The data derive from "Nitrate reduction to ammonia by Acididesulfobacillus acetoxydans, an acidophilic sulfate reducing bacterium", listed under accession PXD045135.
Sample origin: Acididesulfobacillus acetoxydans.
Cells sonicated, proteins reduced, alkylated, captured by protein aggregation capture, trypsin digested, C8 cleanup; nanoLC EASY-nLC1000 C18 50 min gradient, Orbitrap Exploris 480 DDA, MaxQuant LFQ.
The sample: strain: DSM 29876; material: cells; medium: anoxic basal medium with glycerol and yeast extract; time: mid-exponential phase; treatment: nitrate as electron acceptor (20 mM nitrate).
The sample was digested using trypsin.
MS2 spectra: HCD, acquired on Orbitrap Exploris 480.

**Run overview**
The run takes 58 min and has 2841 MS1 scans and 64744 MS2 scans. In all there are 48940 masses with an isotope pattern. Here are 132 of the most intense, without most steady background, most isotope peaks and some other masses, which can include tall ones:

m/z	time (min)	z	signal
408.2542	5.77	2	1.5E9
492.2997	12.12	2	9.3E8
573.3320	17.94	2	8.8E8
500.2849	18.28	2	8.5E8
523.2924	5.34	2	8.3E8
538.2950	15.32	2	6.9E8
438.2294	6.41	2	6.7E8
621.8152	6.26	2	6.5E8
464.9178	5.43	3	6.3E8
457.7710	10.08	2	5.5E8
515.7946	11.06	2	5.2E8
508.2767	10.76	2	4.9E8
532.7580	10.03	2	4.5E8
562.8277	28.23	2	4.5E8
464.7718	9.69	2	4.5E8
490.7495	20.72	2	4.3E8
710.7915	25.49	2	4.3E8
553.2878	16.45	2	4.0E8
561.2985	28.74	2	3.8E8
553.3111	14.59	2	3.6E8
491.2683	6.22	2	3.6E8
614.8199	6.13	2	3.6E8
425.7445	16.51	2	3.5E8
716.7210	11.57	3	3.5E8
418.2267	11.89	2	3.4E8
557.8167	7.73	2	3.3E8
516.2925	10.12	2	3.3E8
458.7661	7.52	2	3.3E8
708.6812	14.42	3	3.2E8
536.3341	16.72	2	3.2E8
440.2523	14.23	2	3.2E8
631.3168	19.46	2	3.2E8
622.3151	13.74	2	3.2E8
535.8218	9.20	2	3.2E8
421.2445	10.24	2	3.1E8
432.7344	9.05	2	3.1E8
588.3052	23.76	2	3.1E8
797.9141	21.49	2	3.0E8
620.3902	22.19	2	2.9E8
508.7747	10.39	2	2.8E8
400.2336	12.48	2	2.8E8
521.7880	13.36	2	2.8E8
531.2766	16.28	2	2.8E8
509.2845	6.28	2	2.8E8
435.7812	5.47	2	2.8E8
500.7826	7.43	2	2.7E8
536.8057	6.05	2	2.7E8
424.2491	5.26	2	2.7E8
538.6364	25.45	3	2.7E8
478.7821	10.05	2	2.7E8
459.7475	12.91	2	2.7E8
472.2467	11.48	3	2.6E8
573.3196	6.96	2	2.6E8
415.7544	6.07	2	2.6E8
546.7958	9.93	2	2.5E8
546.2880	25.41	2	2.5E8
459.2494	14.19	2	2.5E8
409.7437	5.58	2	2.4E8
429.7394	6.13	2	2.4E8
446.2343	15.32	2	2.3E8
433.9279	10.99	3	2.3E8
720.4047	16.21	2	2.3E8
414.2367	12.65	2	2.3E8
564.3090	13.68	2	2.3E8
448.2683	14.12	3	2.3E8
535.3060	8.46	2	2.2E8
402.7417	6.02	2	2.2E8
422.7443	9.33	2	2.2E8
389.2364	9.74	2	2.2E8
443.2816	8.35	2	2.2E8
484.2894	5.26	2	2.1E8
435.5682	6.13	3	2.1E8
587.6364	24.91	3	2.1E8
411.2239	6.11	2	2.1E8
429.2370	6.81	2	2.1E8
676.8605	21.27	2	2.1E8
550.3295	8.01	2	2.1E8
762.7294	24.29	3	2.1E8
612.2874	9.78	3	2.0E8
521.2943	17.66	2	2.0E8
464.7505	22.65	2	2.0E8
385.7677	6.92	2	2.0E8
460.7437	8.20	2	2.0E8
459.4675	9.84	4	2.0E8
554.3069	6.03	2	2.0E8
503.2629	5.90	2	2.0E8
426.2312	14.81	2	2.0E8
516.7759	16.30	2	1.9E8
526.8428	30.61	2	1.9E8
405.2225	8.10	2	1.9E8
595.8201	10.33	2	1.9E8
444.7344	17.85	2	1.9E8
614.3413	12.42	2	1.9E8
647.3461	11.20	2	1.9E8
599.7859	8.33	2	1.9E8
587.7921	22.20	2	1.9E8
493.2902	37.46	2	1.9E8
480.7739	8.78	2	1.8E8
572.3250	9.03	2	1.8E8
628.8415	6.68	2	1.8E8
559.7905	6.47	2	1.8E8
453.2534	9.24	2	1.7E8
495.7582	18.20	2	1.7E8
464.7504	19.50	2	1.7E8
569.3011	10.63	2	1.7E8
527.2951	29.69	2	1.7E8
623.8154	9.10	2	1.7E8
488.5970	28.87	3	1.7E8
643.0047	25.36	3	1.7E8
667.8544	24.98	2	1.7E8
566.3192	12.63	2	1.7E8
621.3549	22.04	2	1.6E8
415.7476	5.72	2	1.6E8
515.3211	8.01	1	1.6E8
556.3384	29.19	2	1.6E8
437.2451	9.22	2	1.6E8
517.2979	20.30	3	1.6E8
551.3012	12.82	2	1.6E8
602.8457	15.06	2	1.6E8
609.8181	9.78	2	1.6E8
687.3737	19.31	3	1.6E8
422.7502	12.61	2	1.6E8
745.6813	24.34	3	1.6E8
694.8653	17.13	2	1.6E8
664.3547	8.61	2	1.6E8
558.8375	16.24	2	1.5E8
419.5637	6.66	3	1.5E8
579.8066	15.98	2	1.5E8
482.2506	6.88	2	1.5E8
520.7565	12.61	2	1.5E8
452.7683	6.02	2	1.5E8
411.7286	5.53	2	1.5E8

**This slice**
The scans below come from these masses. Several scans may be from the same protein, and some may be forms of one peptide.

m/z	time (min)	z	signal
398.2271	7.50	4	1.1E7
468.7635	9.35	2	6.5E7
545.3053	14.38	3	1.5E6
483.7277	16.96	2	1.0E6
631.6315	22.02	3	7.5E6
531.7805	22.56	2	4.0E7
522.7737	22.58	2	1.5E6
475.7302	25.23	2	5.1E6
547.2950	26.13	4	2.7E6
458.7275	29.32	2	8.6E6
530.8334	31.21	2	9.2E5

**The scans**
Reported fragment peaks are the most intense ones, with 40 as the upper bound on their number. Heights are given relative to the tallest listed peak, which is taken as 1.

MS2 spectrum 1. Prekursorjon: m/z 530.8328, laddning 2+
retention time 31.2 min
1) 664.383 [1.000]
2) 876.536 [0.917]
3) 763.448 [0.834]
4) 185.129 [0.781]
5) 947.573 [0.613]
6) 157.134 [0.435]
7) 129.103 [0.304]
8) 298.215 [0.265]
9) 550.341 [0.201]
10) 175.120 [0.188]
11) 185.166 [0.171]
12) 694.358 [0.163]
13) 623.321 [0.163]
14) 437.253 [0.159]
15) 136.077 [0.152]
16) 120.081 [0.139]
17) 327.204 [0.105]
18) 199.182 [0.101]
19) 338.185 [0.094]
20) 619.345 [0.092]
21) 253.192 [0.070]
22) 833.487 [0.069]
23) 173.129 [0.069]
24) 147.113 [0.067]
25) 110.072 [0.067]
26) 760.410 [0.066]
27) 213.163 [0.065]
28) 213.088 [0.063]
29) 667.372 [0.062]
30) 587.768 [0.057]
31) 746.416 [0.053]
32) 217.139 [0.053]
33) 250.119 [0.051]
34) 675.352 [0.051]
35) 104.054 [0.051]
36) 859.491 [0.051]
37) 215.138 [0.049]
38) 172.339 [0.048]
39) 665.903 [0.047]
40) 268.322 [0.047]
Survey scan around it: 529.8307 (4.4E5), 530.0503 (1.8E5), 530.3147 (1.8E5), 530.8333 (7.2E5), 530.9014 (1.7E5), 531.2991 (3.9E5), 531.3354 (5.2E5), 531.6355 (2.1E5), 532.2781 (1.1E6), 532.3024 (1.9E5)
Suggested sequence: IALVNLVYR 0.99
Fragment matches: immonium Y (136.077) | a2 (157.134) | y1 (175.120) | b2 (185.129) | int LV-28 (185.166) | int LV (213.163) | b3 (298.215) | int LVN (327.204) | y2 (338.185) | y3 (437.253) | y4 (550.341) | y5 (664.383) | y6 (763.448) | y7 (876.536) | y8 (947.573)

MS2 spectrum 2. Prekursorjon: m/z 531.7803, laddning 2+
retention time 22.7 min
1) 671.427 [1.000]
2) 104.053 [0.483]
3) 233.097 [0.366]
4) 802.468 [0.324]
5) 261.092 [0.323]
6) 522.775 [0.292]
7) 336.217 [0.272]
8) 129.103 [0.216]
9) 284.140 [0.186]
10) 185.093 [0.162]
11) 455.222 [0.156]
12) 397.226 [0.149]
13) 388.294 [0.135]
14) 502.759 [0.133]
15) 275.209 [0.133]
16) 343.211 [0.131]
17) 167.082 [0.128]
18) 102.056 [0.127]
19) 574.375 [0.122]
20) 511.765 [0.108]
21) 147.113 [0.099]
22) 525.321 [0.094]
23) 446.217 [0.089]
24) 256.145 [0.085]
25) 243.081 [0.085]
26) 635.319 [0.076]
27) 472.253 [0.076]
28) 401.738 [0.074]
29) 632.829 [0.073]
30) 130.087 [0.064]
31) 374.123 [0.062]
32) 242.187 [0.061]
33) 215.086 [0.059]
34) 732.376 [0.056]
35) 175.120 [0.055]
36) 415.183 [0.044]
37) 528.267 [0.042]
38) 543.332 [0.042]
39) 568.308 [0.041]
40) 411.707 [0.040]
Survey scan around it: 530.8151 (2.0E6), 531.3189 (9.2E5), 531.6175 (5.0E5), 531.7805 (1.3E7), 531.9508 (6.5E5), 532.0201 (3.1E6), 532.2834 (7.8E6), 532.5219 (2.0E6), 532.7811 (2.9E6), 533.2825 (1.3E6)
Suggested sequence: EMMPWLKK 0.99
Fragment matches: a1 (102.056) | immonium M (104.053) | y1-18 (129.103) | y1-17 (130.087) | y1 (147.113) | a2 (233.097) | int LK (242.187) | b2-18 (243.081) | int PW-28 (256.145) | b2 (261.092) | y2 (275.209) | int PW (284.140) | y5^2 (336.217) | b3-18 (374.123) | y3 (388.294) | int PWL (397.226) | y6^2 (401.738) | int MPW (415.183) | prec-18^2 (522.775) | int PWLK (525.321) | int MPWL (528.267) | y4 (574.375) | y5 (671.427) | y6 (802.468)
Further peaks fit a co-eluting peptide: SARPSHWSLIEEPYEPAR [z=4] - y1 (175.120) | y3 (343.211) | y4 (472.253) | y5 (635.319) | y6 (732.376)

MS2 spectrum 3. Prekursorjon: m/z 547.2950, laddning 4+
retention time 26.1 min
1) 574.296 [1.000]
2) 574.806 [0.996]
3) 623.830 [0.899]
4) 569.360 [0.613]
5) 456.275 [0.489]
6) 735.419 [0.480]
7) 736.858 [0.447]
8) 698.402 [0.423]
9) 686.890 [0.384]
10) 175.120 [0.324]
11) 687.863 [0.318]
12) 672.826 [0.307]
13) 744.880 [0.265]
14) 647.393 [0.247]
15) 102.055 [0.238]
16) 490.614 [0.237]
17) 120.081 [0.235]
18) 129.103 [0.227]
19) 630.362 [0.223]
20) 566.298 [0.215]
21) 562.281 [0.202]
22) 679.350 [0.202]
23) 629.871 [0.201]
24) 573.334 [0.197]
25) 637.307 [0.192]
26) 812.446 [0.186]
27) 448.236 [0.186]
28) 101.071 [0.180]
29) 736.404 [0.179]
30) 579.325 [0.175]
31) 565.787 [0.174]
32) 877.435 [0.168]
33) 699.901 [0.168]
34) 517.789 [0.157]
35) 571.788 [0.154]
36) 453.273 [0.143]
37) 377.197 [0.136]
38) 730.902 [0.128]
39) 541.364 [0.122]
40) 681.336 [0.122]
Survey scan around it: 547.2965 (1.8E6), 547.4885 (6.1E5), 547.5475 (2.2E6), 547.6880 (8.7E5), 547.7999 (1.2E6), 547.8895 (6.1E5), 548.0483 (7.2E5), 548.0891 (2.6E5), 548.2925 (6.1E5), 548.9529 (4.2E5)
Suggested sequence: RWLLENQVNRPAFNAMAR 0.99
Fragment matches: immonium Q (101.071) | immonium E (102.055) | immonium F (120.081) | y1 (175.120) | y3 (377.197) | y4 (448.236) | b3 (456.275) | a4 (541.364) | y5 (562.281) | y10-17^2 (565.787) | b4 (569.360) | y10^2 (574.296) | y11^2 (623.830) | y12-17^2 (679.350) | y12^2 (687.863) | b5 (698.402) | b12-17^2 (730.902) | y13^2 (744.880) | b6 (812.446) | y8 (877.435)

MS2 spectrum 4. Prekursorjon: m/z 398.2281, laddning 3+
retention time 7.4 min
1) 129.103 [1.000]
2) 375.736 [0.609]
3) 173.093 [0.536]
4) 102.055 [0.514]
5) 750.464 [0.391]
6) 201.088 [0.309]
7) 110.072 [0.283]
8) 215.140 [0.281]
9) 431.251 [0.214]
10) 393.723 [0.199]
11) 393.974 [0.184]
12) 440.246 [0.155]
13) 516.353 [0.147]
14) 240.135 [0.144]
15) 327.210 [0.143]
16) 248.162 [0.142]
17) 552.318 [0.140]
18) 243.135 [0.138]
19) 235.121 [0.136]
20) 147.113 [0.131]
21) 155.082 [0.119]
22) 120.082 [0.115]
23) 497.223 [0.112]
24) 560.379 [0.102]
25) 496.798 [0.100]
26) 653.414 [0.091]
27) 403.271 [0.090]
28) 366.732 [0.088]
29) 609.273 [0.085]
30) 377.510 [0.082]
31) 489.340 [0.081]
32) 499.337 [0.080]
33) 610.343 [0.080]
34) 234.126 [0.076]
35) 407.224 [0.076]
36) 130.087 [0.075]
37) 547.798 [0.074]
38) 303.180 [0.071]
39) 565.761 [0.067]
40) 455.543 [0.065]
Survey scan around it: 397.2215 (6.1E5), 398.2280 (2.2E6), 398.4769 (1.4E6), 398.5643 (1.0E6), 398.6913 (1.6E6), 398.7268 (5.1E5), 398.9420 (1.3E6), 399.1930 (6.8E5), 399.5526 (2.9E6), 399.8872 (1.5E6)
Suggested sequence: AEIEPHLKAGK 0.99
Fragment matches: immonium E (102.055) | immonium H (110.072) | y1-18 (129.103) | y1-17 (130.087) | y1 (147.113) | a2 (173.093) | b2 (201.088) | int EI-28 (215.140) | int PH (235.121) | int EI (243.135) | y6^2 (327.210) | y7^2 (375.736) | y4 (403.271) | y8-18^2 (431.251) | y9^2 (496.798) | y5 (516.353) | y10-18^2 (552.318) | y6 (653.414) | y7 (750.464)

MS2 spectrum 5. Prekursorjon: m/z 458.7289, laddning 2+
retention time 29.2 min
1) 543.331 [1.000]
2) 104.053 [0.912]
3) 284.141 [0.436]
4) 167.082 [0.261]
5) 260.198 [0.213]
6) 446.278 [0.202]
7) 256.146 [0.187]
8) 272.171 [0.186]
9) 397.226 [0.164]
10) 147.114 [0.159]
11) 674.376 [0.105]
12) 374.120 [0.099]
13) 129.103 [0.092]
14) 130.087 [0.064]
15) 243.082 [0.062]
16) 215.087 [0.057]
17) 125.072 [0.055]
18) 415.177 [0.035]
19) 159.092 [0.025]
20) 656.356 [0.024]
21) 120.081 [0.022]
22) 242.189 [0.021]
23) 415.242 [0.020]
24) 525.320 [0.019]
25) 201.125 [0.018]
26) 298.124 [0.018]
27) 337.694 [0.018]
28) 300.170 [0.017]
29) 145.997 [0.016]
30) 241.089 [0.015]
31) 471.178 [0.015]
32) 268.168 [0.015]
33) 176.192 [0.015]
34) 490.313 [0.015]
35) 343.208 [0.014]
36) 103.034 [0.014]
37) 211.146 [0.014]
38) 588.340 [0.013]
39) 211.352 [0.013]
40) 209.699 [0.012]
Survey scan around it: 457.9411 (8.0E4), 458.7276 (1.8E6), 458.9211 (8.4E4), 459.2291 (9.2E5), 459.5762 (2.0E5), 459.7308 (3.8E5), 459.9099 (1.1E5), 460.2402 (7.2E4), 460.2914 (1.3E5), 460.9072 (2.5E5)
Suggested sequence: [Glu->pyro-Glu]-EMMPWLK 0.75
Fragment matches: immonium M (104.053) | y1-18 (129.103) | y1-17 (130.087) | y1 (147.114) | immonium W (159.092) | a2 (215.087) | y2-18 (242.189) | b2 (243.082) | int PW-28 (256.146) | y2 (260.198) | y4^2 (272.171) | int PW (284.141) | y5^2 (337.694) | b3 (374.120) | int PWL (397.226) | y3 (446.278) | b4 (471.178) | y4-18 (525.320) | y4 (543.331) | y5 (674.376)

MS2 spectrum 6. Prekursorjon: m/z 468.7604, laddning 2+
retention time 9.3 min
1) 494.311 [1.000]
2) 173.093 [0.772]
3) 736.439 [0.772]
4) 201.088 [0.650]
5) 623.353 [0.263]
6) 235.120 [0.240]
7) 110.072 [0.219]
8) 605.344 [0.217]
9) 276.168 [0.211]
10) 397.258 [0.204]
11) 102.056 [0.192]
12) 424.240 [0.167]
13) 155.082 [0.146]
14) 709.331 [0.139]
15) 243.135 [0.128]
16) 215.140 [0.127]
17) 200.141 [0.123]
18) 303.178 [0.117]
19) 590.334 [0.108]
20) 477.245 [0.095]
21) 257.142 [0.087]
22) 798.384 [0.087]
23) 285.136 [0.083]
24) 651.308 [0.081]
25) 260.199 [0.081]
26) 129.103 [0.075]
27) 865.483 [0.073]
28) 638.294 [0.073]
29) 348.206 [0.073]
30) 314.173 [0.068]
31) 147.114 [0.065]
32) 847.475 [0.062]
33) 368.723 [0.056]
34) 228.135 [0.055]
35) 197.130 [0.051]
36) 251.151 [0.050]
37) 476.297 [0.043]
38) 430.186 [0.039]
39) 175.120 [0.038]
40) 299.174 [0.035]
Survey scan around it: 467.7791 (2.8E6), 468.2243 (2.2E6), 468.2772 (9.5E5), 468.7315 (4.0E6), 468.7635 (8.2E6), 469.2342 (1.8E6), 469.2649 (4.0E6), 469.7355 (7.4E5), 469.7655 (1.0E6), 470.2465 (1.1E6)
Against scan 4, this peptide measures about 256.16 Da lighter. Recurring here: scan 4's b2 and y1. Shifted by that mass, divided by the ion's charge: that scan's y5 to 260.199 (y2 here), y6 to 397.258 (y3 here), y7 to 494.311 (y4 here), y9^2 to 368.723 (y6^2 here).
Suggested sequence: AEIEPHLK 0.90
Fragment matches: immonium E (102.056) | immonium H (110.072) | y1-18 (129.103) | y1 (147.114) | a2 (173.093) | b2 (201.088) | int EI-28 (215.140) | int PH (235.120) | int EI (243.135) | int HL (251.151) | y2 (260.199) | y5-18^2 (303.178) | b3 (314.173) | int PHL (348.206) | y6^2 (368.723) | y3 (397.258) | y7-18^2 (424.240) | y4-18 (476.297) | int IEPH (477.245) | y4 (494.311) | y5-18 (605.344) | y5 (623.353) | y6 (736.439) | y7-18 (847.475) | y7 (865.483)

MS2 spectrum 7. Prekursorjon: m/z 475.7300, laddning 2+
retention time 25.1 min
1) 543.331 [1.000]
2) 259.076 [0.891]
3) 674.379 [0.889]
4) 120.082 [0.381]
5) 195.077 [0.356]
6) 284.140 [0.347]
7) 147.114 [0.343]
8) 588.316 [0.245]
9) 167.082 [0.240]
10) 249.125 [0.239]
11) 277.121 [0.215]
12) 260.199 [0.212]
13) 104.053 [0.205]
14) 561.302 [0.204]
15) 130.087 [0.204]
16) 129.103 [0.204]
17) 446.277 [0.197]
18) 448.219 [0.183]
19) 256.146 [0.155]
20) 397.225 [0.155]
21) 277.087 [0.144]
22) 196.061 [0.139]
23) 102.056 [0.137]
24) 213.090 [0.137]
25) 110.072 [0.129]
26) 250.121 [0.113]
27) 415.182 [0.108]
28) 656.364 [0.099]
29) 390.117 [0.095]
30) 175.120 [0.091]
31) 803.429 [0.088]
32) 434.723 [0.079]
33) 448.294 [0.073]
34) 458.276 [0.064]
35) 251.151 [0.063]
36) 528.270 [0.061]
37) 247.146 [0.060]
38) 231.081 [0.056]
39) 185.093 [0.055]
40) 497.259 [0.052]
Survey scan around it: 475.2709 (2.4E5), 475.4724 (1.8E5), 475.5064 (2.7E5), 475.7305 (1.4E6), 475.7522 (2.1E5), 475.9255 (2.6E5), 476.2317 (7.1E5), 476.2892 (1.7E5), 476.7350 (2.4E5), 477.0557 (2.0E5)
Suggested sequence: EM[Oxidation]MPWLK 0.99
Fragment matches: a1 (102.056) | immonium M (104.053) | y1-18 (129.103) | y1-17 (130.087) | y1 (147.114) | b2-64 (213.090) | int PW-28 (256.146) | b2-18 (259.076) | y2 (260.199) | b2 (277.087) | int PW (284.140) | b3-18 (390.117) | int PWL (397.225) | int MPW (415.182) | y3 (446.277) | int MPWL (528.270) | y4 (543.331) | y5 (674.379)

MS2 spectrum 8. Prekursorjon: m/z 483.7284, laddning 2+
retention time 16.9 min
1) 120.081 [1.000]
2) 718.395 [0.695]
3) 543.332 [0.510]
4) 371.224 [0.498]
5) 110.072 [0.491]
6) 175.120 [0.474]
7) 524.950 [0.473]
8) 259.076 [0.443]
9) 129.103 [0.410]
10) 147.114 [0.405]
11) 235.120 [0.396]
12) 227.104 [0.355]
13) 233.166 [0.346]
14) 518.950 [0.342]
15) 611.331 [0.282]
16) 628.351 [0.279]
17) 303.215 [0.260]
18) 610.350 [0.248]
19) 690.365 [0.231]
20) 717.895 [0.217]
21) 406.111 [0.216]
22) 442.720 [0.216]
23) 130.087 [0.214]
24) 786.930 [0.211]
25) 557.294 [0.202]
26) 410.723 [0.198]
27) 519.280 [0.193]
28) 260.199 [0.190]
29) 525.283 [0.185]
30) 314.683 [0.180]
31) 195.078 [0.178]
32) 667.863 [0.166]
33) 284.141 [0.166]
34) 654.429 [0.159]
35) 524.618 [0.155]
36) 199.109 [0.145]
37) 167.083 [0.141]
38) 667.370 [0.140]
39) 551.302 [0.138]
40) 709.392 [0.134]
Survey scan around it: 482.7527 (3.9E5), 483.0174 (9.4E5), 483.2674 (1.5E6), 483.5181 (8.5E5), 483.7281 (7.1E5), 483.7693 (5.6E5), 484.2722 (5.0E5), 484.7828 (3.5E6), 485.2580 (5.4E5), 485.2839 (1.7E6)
Compared with scan 7, the neutral mass is about 16.00 Da heavier. The peaks in common include that scan's y1, y2 and y4. Shifted by that mass: that scan's y5 to 690.365.
Suggested sequence: EM[Oxidation]M[Oxidation]PWLK 0.99
Fragment matches: y1-18 (129.103) | y1-17 (130.087) | y1 (147.114) | b2-18 (259.076) | y2 (260.199) | b3-18 (406.111) | y4 (543.332) | y5 (690.365)

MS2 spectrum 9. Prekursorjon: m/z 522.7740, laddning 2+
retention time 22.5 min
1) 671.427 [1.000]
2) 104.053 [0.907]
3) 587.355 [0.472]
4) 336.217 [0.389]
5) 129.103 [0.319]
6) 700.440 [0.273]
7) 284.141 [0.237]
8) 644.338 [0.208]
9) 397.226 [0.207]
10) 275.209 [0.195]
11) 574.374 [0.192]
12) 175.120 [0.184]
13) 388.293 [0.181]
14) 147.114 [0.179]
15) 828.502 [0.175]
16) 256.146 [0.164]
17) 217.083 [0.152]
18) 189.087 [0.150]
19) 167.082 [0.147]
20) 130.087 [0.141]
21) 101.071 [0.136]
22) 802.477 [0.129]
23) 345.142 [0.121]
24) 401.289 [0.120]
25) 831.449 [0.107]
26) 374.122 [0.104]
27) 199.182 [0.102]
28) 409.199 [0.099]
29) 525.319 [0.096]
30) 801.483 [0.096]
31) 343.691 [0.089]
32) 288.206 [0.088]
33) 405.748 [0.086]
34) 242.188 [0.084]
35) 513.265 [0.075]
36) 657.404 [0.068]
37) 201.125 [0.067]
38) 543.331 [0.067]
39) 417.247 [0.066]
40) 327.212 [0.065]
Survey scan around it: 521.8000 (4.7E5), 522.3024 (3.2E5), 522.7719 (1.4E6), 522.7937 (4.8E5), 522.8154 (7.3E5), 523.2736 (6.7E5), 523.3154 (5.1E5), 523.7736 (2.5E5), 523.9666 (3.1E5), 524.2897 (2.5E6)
Compared with scan 2, the neutral mass is about 18.01 Da lighter. Shared peaks include that scan's y1, y2, y3, y4, y5 and y5^2.
Suggested sequence: [Glu->pyro-Glu]-EMMPWLKK 0.75
Fragment matches: immonium M (104.053) | y1-18 (129.103) | y1-17 (130.087) | y1 (147.114) | int LK (242.188) | int PW-28 (256.146) | y2 (275.209) | int PW (284.141) | y5^2 (336.217) | b3 (374.122) | y3 (388.293) | int PWL (397.226) | int PWLK (525.319) | y4 (574.374) | y5 (671.427)

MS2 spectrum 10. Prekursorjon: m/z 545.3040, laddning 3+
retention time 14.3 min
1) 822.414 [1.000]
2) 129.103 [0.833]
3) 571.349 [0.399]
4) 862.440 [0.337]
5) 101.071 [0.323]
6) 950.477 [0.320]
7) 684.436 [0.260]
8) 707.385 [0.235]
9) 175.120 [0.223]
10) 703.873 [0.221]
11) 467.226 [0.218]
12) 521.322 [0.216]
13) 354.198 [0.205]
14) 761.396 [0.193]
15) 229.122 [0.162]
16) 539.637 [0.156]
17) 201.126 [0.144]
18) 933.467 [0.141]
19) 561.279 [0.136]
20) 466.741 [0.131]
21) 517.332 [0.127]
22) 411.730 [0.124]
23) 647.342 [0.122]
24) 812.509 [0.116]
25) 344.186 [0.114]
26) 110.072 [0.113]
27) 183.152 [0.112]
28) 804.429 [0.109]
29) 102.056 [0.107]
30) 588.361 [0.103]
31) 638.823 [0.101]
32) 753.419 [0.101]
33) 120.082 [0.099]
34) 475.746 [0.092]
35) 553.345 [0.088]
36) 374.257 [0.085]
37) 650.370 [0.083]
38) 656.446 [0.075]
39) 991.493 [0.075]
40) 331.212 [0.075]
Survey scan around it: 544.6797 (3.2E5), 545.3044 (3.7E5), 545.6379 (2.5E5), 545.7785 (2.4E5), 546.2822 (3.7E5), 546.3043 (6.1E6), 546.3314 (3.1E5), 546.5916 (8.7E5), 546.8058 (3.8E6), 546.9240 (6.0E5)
Suggested sequence: KVLTEIQN[Deamidated]GEFAKR 0.99
Fragment matches: immonium Q (101.071) | immonium E (102.056) | immonium F (120.082) | y1 (175.120) | int LTE (344.186) | y6^2 (354.198) | y3 (374.257) | y8-18^2 (466.741) | y8-17^2 (467.226) | y8^2 (475.746) | y4 (521.322) | prec-17^3 (539.637) | b5-18 (553.345) | b5 (571.349) | y11-17^2 (638.823) | y11^2 (647.342) | y5 (650.370) | b6 (684.436) | y12^2 (703.873) | y6 (707.385) | y13^2 (753.419) | b7 (812.509) | y7 (822.414) | y8 (950.477)

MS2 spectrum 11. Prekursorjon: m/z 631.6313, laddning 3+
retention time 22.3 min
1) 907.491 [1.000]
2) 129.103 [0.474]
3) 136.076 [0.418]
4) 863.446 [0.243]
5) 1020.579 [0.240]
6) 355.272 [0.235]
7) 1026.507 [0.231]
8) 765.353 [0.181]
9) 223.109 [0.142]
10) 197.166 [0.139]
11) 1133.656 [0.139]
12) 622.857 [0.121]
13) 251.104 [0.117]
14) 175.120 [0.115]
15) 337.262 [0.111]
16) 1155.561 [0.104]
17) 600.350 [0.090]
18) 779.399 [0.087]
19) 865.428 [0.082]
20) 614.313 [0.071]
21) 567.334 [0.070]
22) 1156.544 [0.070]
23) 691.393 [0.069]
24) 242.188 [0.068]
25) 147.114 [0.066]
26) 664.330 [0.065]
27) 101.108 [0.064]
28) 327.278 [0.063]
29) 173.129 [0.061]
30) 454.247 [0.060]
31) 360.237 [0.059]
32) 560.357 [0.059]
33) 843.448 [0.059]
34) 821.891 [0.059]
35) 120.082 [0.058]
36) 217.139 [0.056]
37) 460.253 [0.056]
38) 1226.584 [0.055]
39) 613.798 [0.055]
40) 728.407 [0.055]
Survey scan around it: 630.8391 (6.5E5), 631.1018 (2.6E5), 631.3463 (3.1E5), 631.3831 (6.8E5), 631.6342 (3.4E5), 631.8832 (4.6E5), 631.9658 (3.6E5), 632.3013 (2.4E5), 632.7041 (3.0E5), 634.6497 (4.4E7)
Suggested sequence: YSISDTAEYGDMTVGKR 0.99
Fragment matches: immonium K (101.108) | immonium Y (136.076) | y1 (175.120) | a2 (223.109) | b2 (251.104) | y3 (360.237) | y5 (560.357) | y11^2 (613.798) | y12^2 (664.330) | y6 (691.393) | y14^2 (765.353) | y15^2 (821.891) | y8 (863.446) | y9 (1026.507) | y10 (1155.561) | y11 (1226.584)

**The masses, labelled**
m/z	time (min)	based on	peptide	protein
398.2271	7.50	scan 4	AEIEPHLKAGK	ilvC
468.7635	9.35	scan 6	AEIEPHLK	ilvC
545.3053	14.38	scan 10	KVLTEIQN[Deamidated]GEFAKR	ilvC
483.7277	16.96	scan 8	EM[Oxidation]M[Oxidation]PWLK	ilvC
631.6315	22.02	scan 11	YSISDTAEYGDMTVGKR	ilvC
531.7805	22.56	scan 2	EMMPWLKK	ilvC
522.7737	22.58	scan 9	[Glu->pyro-Glu]-EMMPWLKK (uncertain)	ilvC, if the peptide is right
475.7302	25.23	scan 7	EM[Oxidation]MPWLK	ilvC
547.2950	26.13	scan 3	RWLLENQVNRPAFNAMAR	ilvC
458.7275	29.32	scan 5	[Glu->pyro-Glu]-EMMPWLK (uncertain)	ilvC, if the peptide is right
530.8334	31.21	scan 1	IALVNLVYR	Molybdopterin molybdenumtransferase (A0A8S0W7T0)

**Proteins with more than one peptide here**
- Scans 2, 3, 4, 6, 7, 8, 10 and 11: 7 peptides of Ketol-acid reductoisomerase (NADP(+)) (ilvC, A0A8S0XBV1). These scans cover residues 92-102, 249-265, 277-307 and 323-330 of its 333 residues. Scans 5 and 9 may belong here too.